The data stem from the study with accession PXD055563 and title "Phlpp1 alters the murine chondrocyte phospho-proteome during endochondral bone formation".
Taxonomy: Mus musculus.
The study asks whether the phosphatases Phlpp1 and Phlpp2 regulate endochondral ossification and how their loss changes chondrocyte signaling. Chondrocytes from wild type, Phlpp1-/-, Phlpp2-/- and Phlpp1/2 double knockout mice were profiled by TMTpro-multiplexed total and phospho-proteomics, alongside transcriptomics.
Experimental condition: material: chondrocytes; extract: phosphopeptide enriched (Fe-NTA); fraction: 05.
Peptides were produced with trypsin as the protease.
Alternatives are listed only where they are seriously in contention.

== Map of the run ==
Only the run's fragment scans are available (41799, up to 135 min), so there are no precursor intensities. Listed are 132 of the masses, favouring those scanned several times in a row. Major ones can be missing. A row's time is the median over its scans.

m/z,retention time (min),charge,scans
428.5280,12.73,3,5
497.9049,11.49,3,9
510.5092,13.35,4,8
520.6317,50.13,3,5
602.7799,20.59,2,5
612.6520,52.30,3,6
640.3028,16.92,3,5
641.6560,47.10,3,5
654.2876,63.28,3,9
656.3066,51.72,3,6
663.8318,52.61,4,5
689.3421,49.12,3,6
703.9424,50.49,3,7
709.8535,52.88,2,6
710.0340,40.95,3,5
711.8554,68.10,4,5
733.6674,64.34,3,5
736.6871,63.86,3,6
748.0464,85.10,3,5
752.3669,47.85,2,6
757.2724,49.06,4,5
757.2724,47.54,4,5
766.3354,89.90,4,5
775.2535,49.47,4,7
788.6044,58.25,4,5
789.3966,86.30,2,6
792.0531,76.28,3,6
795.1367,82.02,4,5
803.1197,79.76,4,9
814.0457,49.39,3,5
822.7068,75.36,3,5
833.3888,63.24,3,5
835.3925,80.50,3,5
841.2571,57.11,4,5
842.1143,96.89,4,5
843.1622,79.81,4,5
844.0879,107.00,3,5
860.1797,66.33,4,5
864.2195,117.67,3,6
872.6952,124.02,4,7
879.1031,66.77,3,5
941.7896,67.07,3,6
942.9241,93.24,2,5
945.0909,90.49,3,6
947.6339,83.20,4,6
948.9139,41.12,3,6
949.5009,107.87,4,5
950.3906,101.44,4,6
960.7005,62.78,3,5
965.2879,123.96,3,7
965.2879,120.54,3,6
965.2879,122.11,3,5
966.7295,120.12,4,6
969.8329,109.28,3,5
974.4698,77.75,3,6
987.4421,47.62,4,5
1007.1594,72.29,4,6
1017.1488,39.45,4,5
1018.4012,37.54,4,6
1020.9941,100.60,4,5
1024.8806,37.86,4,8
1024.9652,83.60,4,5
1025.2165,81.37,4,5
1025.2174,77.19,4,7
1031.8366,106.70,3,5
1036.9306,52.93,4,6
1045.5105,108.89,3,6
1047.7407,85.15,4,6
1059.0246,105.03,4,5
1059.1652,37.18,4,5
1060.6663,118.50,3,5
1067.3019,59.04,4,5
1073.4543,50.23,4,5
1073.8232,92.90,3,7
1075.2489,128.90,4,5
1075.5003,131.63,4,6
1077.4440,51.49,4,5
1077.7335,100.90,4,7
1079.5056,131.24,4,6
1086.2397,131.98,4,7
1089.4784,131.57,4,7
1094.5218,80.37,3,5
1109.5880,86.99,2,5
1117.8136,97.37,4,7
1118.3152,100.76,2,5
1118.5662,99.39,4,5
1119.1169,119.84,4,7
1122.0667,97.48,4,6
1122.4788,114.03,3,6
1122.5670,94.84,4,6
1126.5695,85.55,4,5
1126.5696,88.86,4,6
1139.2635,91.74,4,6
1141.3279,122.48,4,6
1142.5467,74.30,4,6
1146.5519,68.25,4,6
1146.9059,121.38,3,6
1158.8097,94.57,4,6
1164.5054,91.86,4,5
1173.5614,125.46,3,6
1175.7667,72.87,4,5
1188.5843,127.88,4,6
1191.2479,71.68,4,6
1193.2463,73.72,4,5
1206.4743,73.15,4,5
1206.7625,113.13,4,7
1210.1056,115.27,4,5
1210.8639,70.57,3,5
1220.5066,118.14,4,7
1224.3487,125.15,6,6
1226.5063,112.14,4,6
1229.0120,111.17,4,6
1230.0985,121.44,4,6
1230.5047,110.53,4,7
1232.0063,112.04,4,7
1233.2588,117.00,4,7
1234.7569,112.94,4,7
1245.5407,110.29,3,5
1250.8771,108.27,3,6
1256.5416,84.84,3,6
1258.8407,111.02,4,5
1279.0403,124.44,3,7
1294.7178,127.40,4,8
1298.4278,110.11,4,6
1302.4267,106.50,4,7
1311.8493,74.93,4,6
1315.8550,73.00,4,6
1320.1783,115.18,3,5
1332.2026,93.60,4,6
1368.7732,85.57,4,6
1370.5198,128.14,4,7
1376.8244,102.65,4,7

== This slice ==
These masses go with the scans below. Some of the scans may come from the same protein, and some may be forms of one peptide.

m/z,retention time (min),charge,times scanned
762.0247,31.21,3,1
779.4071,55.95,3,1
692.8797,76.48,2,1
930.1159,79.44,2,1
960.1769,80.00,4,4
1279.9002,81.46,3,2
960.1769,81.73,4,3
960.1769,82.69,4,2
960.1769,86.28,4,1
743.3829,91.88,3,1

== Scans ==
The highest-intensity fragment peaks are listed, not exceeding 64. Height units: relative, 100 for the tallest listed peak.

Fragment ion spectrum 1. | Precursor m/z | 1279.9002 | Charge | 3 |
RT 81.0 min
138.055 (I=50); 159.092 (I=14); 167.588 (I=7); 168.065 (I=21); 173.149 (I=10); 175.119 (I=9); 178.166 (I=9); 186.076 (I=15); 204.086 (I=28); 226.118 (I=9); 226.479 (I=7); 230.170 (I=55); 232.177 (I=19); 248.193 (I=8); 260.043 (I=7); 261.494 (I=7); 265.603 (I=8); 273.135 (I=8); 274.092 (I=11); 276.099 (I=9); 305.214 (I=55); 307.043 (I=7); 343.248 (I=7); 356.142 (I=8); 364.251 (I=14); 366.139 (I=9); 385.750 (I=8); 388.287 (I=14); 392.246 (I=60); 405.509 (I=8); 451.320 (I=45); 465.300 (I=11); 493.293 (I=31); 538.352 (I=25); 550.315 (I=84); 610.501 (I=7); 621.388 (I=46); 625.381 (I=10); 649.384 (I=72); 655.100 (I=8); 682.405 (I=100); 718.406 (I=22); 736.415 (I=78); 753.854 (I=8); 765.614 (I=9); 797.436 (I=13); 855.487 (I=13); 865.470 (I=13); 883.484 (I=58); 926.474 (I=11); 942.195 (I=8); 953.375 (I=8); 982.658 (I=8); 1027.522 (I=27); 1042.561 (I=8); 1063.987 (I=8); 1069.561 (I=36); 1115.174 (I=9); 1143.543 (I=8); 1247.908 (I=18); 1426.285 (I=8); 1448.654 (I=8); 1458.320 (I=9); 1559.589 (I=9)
Peptide call: (tmtpro)-STGVSFWTQDS(ph)DENEQERQSDTEDGSSK(tmtpro)
How sure: 50%
Runners-up: (tmtpro)-STGVSFWTQDSDENEQERQS(ph)DTEDGSSK(tmtpro) (confidence 30%); (tmtpro)-STGVSFWT(ph)QDSDENEQERQSDTEDGSSK(tmtpro) (confidence 15%)
Fragment ions (top candidate):
451.320 → y1 +K(tmtpro)
538.352 → y2 +S
625.381 → y3 +S
682.405 → y4 +G
797.436 → y5 +D
926.474 → y6 +E
1027.522 → y7 +T
392.246 → b1 +(tmtpro)-S
493.293 → b2 +T
550.315 → b3 +G
649.384 → b4 +V
736.415 → b5 +S
883.484 → b6 +F
1069.561 → b7 +W
718.406 → b5-H2O
865.470 → b6-H2O
364.251 → a1
465.300 → a2
621.388 → a4
855.487 → a6
159.092 → immonium W
305.214 → tag ion

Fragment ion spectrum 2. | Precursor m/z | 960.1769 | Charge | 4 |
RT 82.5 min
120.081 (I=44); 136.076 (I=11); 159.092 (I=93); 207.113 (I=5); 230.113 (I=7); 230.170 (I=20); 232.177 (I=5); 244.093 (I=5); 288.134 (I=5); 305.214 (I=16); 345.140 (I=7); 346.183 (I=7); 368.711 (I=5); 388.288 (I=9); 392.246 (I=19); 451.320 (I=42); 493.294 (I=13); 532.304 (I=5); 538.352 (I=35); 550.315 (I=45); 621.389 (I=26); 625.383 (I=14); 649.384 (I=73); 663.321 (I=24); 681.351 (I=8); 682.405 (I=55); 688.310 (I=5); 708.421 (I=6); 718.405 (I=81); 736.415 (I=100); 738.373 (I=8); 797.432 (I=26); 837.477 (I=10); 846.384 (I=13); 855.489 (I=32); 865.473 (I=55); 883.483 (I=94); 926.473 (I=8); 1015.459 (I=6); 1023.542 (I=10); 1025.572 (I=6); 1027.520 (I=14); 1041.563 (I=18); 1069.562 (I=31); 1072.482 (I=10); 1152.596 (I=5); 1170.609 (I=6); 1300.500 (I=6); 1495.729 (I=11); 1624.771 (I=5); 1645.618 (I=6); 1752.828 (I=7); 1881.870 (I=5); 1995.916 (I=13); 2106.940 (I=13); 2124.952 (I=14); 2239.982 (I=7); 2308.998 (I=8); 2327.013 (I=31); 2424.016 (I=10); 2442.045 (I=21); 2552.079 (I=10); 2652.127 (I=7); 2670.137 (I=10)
Peptide call: (tmtpro)-STGVSFWTQDSDENEQERQS(ph)DTEDGSSK(tmtpro)
How sure: 95%
Fragment ions:
451.320 → y1 +K(tmtpro)
538.352 → y2 +S
625.383 → y3 +S
682.405 → y4 +G
797.432 → y5 +D
926.473 → y6 +E
1027.520 → y7 +T
392.246 → b1 +(tmtpro)-S
493.294 → b2 +T
550.315 → b3 +G
649.384 → b4 +V
736.415 → b5 +S
883.483 → b6 +F
1069.562 → b7 +W
1170.609 → b8 +T
1495.729 → y11-H3PO4
1624.771 → y12-H3PO4
1752.828 → y13-H3PO4
1881.870 → y14-H3PO4
1995.916 → y15-H3PO4
2124.952 → y16-H3PO4
2239.982 → y17-H3PO4
2327.013 → y18-H3PO4
2442.045 → y19-H3PO4
532.304 → b3-H2O
718.405 → b5-H2O
865.473 → b6-H2O
1152.596 → b8-H2O
621.389 → a4
708.421 → a5
855.489 → a6
1041.563 → a7
230.113 → int(TQ)
244.093 → int(QD)
288.134 → int(WT)
345.140 → int(TQD)
120.081 → immonium F
159.092 → immonium W
305.214 → tag ion

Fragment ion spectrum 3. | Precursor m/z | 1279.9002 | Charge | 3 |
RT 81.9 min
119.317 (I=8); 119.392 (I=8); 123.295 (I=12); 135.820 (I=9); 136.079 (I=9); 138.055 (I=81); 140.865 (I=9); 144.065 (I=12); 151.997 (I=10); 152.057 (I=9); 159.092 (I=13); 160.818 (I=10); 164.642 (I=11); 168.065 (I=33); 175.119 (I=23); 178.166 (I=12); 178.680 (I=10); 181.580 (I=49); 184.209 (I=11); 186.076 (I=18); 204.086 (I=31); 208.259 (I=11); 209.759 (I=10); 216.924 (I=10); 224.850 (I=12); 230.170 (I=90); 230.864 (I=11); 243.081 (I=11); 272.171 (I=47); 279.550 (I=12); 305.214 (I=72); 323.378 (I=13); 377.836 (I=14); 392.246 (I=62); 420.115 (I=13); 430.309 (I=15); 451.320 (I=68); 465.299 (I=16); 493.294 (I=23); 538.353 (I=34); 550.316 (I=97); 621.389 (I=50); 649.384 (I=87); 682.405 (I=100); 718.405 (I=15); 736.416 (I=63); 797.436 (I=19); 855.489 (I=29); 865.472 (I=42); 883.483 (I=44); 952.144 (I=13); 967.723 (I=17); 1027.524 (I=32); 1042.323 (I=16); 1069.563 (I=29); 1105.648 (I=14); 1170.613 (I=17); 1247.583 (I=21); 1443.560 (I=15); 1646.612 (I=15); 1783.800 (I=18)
Same neutral mass as scan 2, at another charge. A modification may sit on another residue here, which would move the fragments between the two sites. Recurring here: that scan's b6, b7, b8, y1, y2, y4, y5 and y7.
Peptide call: (tmtpro)-STGVSFWTQDS(ph)DENEQERQSDTEDGSSK(tmtpro)
How sure: 50%
Runners-up: (tmtpro)-STGVSFWTQDSDENEQERQS(ph)DTEDGSSK(tmtpro) (confidence 35%)
Fragment ions (top candidate):
451.320 → y1 +K(tmtpro)
538.353 → y2 +S
682.405 → y4 +GS
797.436 → y5 +D
1027.524 → y7 +TE
392.246 → b1 +(tmtpro)-S
493.294 → b2 +T
550.316 → b3 +G
649.384 → b4 +V
736.416 → b5 +S
883.483 → b6 +F
1069.563 → b7 +W
1170.613 → b8 +T
718.405 → b5-H2O
865.472 → b6-H2O
465.299 → a2
621.389 → a4
855.489 → a6
159.092 → immonium W
305.214 → tag ion

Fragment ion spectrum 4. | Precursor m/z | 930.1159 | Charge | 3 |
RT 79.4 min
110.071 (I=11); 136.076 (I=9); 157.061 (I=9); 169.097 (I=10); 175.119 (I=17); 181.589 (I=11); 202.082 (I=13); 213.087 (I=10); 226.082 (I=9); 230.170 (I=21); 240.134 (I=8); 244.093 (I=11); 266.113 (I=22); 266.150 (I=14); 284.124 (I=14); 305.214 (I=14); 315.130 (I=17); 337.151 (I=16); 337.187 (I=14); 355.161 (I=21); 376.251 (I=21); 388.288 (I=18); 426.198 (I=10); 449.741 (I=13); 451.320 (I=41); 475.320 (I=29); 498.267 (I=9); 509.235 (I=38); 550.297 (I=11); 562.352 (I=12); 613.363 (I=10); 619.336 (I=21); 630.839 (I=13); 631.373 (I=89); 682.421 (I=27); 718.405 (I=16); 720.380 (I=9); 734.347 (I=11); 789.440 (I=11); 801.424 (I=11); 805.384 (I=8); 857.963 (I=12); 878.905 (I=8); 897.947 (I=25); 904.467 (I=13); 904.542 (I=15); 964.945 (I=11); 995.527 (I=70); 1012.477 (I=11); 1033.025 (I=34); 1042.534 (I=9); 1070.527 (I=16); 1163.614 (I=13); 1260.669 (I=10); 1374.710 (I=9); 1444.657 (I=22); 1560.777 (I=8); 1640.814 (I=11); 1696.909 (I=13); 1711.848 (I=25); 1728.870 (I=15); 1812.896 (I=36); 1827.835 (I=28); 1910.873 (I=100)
Peptide call: (ac)-S(ph)ATAATVPPAAPAGEGGPPAPPPNLTSNR
How sure: 50%
Runners-up: (ac)-SAT(ph)AATVPPAAPAGEGGPPAPPPNLTSNR (confidence 30%); (ac)-SATAAT(ph)VPPAAPAGEGGPPAPPPNLTSNR (confidence 5%)
Fragment ions (top candidate):
175.119 → y1 +R
801.424 → y7
449.741 → y8(2+) +P
995.527 → y9 +P
498.267 → y9(2+)
1163.614 → y11 +PA
1260.669 → y12 +P
630.839 → y12(2+)
1374.710 → y14 +GG
1560.777 → y16 +GE
1728.870 → y18 +PA
1033.025 → y22(2+)
1711.848 → y18-NH3
284.124 → b3-H3PO4
355.161 → b4-H3PO4
426.198 → b5-H3PO4
226.082 → int(GEG-H2O)
240.134 → int(PAA)
244.093 → int(GEG)
266.150 → int(PPA)
315.130 → int(AGEG)
337.187 → int(PPAA)

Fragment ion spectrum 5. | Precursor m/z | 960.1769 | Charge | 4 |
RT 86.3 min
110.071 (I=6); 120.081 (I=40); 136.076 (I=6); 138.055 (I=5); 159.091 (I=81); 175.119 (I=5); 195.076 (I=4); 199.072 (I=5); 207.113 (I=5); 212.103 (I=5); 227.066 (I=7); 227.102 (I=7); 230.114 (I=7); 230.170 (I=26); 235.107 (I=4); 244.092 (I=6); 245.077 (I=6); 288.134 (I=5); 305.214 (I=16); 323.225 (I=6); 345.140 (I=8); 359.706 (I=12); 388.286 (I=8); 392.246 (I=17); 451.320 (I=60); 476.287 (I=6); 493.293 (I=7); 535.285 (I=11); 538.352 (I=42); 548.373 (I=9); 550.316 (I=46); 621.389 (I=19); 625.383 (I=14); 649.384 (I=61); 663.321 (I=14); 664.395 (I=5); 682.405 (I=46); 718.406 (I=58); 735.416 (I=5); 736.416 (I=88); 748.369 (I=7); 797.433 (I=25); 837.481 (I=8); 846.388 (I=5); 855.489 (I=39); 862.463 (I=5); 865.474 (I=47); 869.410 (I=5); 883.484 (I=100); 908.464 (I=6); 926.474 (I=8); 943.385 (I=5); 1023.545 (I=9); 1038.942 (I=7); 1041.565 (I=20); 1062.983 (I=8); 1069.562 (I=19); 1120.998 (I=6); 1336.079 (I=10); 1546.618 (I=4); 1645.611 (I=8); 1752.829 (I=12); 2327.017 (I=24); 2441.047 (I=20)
The same precursor as scan 2, but 4 min later. Shared peaks include scan 2's b6, b7, y1, y2, y3, y4, y5 and y6.
Peptide call: (tmtpro)-STGVSFWTQDSDENEQERQS(ph)DTEDGSSK(tmtpro)
How sure: 65%
Runners-up: (tmtpro)-STGVSFWTQDSDENEQERQSDT(ph)EDGSSK(tmtpro) (confidence 35%)
Fragment ions (top candidate):
451.320 → y1 +K(tmtpro)
538.352 → y2 +S
625.383 → y3 +S
682.405 → y4 +G
797.433 → y5 +D
926.474 → y6 +E
392.246 → b1 +(tmtpro)-S
493.293 → b2 +T
550.316 → b3 +G
649.384 → b4 +V
736.416 → b5 +S
883.484 → b6 +F
1069.562 → b7 +W
664.395 → y4-H2O
908.464 → y6-H2O
748.369 → y11-H3PO4(2+)
1752.829 → y13-H3PO4
1038.942 → y15-NH3(2+)
1062.983 → y16-H3PO4(2+)
2327.017 → y18-H3PO4
1336.079 → y21-H3PO4(2+)
718.406 → b5-H2O
865.474 → b6-H2O
621.389 → a4
855.489 → a6
1041.565 → a7
207.113 → int(SF-CO)
212.103 → int(TQ-H2O)
227.066 → int(DE-H2O)
230.114 → int(TQ)
235.107 → int(SF)
244.092 → int(QD)
245.077 → int(DE)
288.134 → int(WT)
345.140 → int(TQD)
120.081 → immonium F
159.091 → immonium W
305.214 → tag ion

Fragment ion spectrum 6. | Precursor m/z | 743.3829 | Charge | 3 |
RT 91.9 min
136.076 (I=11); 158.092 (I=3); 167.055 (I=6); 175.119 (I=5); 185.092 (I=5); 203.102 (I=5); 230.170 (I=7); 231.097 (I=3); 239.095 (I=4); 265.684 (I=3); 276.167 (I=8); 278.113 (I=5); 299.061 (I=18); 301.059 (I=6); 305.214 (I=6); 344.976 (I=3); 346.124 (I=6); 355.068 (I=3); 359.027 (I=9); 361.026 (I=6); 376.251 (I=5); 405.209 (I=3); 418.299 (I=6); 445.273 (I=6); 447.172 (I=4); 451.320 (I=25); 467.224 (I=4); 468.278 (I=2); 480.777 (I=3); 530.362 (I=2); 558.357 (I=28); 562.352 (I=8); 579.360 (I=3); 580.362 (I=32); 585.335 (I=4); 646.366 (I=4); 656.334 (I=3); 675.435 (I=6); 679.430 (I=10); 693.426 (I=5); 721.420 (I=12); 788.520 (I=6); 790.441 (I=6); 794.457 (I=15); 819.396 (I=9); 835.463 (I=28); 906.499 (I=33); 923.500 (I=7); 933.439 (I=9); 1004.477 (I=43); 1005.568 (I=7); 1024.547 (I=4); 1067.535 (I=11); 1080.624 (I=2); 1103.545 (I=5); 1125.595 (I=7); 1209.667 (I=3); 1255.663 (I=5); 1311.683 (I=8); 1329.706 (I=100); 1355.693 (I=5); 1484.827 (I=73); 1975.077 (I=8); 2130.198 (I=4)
Peptide call: (tmtpro)-AS(ph)LYNAVTTEDVEK(tmtpro)
How sure: 99%
Fragment ions:
451.320 → y1 +K(tmtpro)
580.362 → y2 +E
679.430 → y3 +V
794.457 → y4 +D
923.500 → y5 +E
1024.547 → y6 +T
1125.595 → y7 +T
376.251 → b1 +(tmtpro)-A
656.334 → b3 +S(ph)L
819.396 → b4 +Y
933.439 → b5 +N
1004.477 → b6 +A
1103.545 → b7 +V
562.352 → y2-H2O
445.273 → b2-H3PO4
558.357 → b3-H3PO4
721.420 → b4-H3PO4
835.463 → b5-H3PO4
906.499 → b6-H3PO4
1005.568 → b7-H3PO4
185.092 → int(TT-H2O)
203.102 → int(TT)
231.097 → int(TE)
278.113 → int(YN)
346.124 → int(TED)
447.172 → int(TTED)
136.076 → immonium Y
305.214 → tag ion
Another precursor seems to contribute: (tmtpro)-ISGLIYEETR, 2+, precursor 742.92. Ions: y1 175.119, y2 276.167, y3 405.209, b4 675.435, b5 788.520, y9 1067.535, b7 1080.624, b8 1209.667

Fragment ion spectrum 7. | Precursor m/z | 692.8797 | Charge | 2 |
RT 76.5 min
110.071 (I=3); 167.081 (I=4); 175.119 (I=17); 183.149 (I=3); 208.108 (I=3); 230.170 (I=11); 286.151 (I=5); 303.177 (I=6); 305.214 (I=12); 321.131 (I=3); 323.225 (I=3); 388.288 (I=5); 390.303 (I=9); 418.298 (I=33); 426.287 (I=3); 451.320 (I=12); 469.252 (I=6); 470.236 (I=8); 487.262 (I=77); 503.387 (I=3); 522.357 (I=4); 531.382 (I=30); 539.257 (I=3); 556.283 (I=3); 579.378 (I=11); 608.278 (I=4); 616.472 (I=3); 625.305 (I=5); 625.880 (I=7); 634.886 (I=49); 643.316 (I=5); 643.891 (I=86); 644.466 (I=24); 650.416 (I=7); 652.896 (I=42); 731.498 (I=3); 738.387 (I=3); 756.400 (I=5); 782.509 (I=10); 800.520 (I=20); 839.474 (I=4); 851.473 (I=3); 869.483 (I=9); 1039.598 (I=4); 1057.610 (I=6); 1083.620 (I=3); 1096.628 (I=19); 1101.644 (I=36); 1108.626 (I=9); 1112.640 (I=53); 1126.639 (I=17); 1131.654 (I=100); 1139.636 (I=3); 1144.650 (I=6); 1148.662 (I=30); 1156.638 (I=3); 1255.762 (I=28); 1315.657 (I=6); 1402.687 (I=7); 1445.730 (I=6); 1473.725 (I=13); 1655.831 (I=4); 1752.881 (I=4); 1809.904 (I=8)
Peptide call: (tmtpro)-LIISS(ph)PSQR
How sure: 99%
Fragment ions:
175.119 → y1 +R
303.177 → y2 +Q
487.262 → y4 +PS
418.298 → b1 +(tmtpro)-L
531.382 → b2 +I
644.466 → b3 +I
731.498 → b4 +S
286.151 → y2-NH3
469.252 → y4-H2O
470.236 → y4-NH3
556.283 → y5-H3PO4
643.316 → y6-H3PO4
756.400 → y7-H3PO4
869.483 → y8-H3PO4
800.520 → b5-H3PO4
390.303 → a1
503.387 → a2
616.472 → a3
643.891 → prec-H3PO4(2+)
305.214 → tag ion

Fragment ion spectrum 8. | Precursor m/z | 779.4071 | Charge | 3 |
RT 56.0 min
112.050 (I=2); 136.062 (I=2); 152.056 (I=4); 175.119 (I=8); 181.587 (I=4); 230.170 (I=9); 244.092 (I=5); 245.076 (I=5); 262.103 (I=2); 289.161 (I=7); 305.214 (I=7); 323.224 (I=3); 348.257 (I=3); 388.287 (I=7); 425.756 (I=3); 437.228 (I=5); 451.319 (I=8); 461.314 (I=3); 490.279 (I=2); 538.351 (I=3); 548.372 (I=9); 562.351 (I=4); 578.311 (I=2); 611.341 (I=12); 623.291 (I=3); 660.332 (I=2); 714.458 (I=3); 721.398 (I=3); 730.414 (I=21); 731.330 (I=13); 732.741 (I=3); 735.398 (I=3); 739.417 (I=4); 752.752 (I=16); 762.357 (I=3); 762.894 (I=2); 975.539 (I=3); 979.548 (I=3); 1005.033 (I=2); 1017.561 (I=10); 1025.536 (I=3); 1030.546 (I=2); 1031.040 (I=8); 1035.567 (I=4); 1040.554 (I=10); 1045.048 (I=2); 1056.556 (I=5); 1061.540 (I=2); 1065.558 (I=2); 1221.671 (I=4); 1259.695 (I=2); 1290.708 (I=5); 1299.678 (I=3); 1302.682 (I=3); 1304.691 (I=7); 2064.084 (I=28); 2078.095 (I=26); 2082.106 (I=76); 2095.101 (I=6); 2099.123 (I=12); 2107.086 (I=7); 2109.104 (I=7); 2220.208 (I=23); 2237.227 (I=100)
Peptide call: (tmtpro)-RLAS(ph)TSDIEEK(tmtpro)ENR
How sure: 85%
Runners-up: (tmtpro)-RLASTS(ph)DIEEK(tmtpro)ENR (confidence 10%)
Fragment ions (top candidate):
175.119 → y1 +R
289.161 → y2 +N
425.756 → y4(2+) +K(tmtpro)E
979.548 → y5 +E
490.279 → y5(2+)
1221.671 → y7 +IE
611.341 → y7(2+)
762.894 → y10(2+) +TSD
461.314 → b1 +(tmtpro)-R
323.224 → b3(2+) +LA
714.458 → b4-H3PO4
1017.561 → b7-H3PO4
1259.695 → b9-H3PO4
975.539 → b12-H3PO4(2+)
305.214 → tag ion

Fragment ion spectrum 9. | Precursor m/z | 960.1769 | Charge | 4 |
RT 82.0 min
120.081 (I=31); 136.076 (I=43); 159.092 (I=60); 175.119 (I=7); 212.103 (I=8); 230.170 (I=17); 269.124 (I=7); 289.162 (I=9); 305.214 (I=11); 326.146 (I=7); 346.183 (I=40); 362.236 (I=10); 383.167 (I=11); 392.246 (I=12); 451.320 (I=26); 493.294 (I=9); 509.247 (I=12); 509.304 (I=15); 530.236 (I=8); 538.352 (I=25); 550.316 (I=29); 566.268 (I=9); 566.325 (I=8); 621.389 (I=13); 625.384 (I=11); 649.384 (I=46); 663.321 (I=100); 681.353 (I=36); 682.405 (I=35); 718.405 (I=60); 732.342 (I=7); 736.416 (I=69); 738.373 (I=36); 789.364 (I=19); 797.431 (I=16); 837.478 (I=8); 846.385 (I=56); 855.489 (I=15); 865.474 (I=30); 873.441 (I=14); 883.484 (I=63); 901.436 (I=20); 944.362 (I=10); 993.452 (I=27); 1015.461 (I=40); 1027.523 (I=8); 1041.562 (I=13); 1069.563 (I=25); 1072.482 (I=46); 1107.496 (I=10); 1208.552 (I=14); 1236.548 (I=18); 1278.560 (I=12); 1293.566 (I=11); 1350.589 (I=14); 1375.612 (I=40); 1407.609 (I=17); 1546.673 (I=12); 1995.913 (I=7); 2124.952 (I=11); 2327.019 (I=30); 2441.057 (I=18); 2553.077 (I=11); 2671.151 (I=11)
Same precursor as scan 2. Shared peaks include that scan's b6, b7, y1, y2, y3, y4, y5 and y7.
Peptide call: (tmtpro)-STGVSFWTQDSDENEQERQS(ph)DTEDGSSK(tmtpro)
How sure: 50%
Runners-up: (tmtpro)-STGVSFWTQDS(ph)DENEQERQSDTEDGSSK(tmtpro) (confidence 30%); (tmtpro)-STGVSFWT(ph)QDSDENEQERQSDTEDGSSK(tmtpro) (confidence 10%); (tmtpro)-STGVSFWTQDSDENEQERQSDT(ph)EDGSSK(tmtpro) (confidence 10%)
Fragment ions (top candidate):
451.320 → y1 +K(tmtpro)
538.352 → y2 +S
625.384 → y3 +S
682.405 → y4 +G
797.431 → y5 +D
1027.523 → y7 +TE
392.246 → b1 +(tmtpro)-S
493.294 → b2 +T
550.316 → b3 +G
649.384 → b4 +V
736.416 → b5 +S
883.484 → b6 +F
1069.563 → b7 +W
1995.913 → y15-H3PO4
2124.952 → y16-H3PO4
2327.019 → y18-H3PO4
2671.151 → y21-H3PO4
718.405 → b5-H2O
865.474 → b6-H2O
621.389 → a4
855.489 → a6
1041.562 → a7
120.081 → immonium F
159.092 → immonium W
305.214 → tag ion

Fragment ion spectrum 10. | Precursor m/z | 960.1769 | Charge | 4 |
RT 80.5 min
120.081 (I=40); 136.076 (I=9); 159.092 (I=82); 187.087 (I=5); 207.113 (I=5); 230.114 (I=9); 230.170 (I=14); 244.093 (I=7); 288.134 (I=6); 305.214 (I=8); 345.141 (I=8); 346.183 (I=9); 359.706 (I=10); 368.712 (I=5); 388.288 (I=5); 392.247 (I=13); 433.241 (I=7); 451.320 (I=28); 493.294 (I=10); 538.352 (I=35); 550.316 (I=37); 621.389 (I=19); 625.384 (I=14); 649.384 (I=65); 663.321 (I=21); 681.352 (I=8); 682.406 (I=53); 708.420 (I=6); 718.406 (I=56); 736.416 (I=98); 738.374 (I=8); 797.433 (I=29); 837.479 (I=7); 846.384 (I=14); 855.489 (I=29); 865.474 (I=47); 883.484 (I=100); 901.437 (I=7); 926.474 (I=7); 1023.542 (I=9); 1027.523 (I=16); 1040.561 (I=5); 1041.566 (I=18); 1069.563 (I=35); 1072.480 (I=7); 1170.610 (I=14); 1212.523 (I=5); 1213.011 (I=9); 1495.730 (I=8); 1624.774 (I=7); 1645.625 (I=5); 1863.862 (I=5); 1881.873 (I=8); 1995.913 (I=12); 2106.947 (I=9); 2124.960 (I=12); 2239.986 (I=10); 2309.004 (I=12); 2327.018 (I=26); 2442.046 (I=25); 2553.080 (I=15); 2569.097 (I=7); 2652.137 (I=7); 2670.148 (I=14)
The same precursor as scan 2, but 2 min earlier. Recurring here: scan 2's b8, y1, y2, y3, y4, y5, y6 and y7.
Peptide call: (tmtpro)-STGVSFWTQDSDENEQERQS(ph)DTEDGSSK(tmtpro)
How sure: 95%
Fragment ions:
451.320 → y1 +K(tmtpro)
538.352 → y2 +S
625.384 → y3 +S
682.406 → y4 +G
797.433 → y5 +D
926.474 → y6 +E
1027.523 → y7 +T
1213.011 → y18(2+)
392.247 → b1 +(tmtpro)-S
493.294 → b2 +T
550.316 → b3 +G
649.384 → b4 +V
736.416 → b5 +S
883.484 → b6 +F
1069.563 → b7 +W
1170.610 → b8 +T
1495.730 → y11-H3PO4
1624.774 → y12-H3PO4
1881.873 → y14-H3PO4
1995.913 → y15-H3PO4
2124.960 → y16-H3PO4
2239.986 → y17-H3PO4
2327.018 → y18-H3PO4
2442.046 → y19-H3PO4
718.406 → b5-H2O
865.474 → b6-H2O
621.389 → a4
708.420 → a5
855.489 → a6
1041.566 → a7
230.114 → int(TQ)
244.093 → int(QD)
288.134 → int(WT)
345.141 → int(TQD)
120.081 → immonium F
159.092 → immonium W
305.214 → tag ion

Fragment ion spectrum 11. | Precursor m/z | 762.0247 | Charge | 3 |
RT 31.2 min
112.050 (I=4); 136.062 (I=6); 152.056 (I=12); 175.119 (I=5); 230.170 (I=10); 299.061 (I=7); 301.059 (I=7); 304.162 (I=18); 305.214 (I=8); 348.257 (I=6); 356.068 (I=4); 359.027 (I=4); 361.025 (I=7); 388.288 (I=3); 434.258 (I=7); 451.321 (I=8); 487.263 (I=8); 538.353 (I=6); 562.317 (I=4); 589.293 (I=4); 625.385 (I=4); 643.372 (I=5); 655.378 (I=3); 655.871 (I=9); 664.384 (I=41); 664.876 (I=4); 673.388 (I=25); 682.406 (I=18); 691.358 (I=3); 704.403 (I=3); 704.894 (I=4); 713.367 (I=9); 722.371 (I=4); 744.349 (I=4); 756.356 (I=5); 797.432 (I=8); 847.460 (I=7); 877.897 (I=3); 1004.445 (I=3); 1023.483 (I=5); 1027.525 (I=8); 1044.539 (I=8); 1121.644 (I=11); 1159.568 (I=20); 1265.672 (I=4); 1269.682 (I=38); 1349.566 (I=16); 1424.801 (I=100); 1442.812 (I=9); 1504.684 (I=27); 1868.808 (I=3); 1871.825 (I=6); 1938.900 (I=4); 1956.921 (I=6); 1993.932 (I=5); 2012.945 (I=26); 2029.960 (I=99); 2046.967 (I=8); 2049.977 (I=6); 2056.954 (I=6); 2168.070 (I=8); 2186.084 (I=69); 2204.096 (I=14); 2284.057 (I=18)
Compared with scan 2, this peptide measures about 1553.63 Da lighter. The peaks in common include scan 2's y1, y2, y3, y4, y5 and y7.
Peptide call: (tmtpro)-EQERQS(ph)DTEDGSSK(tmtpro)
How sure: 75%
Runners-up: (tmtpro)-EQERQSDT(ph)EDGSSK(tmtpro) (confidence 25%)
Fragment ions (top candidate):
451.321 → y1 +K(tmtpro)
538.353 → y2 +S
625.385 → y3 +S
682.406 → y4 +G
797.432 → y5 +D
1027.525 → y7 +TE
434.258 → b1 +(tmtpro)-E
562.317 → b2 +Q
691.358 → b3 +E
847.460 → b4 +R
1044.539 → b6-H3PO4
1159.568 → b7-H3PO4
1504.684 → b10-H3PO4
756.356 → prec-NH3(3+)
2284.057 → prec
305.214 → tag ion

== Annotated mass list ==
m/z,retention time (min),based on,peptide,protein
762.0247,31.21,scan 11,(tmtpro)-EQERQS(ph)DTEDGSSK(tmtpro) (site uncertain),Ppp1r12a
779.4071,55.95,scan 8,(tmtpro)-RLAS(ph)TSDIEEK(tmtpro)ENR (site uncertain),Ppp1r12a
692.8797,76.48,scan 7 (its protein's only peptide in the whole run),(tmtpro)-LIISS(ph)PSQR,Nsd3 (rests on one peptide)
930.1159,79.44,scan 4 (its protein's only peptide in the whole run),(ac)-S(ph)ATAATVPPAAPAGEGGPPAPPPNLTSNR (site uncertain),Vamp2 (rests on one peptide)
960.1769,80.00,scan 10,(tmtpro)-STGVSFWTQDSDENEQERQS(ph)DTEDGSSK(tmtpro),Ppp1r12a
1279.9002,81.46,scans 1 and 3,(tmtpro)-STGVSFWTQDS(ph)DENEQERQSDTEDGSSK(tmtpro) (site uncertain),Ppp1r12a
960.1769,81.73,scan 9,(tmtpro)-STGVSFWTQDSDENEQERQS(ph)DTEDGSSK(tmtpro) (site uncertain),Ppp1r12a
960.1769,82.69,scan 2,(tmtpro)-STGVSFWTQDSDENEQERQS(ph)DTEDGSSK(tmtpro),Ppp1r12a
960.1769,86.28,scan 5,(tmtpro)-STGVSFWTQDSDENEQERQS(ph)DTEDGSSK(tmtpro) (site uncertain),Ppp1r12a
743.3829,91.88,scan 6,(tmtpro)-AS(ph)LYNAVTTEDVEK(tmtpro),Psat1

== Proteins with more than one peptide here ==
- Scans 1, 2, 3, 5, 8, 9, 10 and 11: 3 peptides of Protein phosphatase 1 regulatory subunit 12A (Ppp1r12a, Q9DBR7). These scans cover residues 504-517 and 851-878 of its 1029 residues.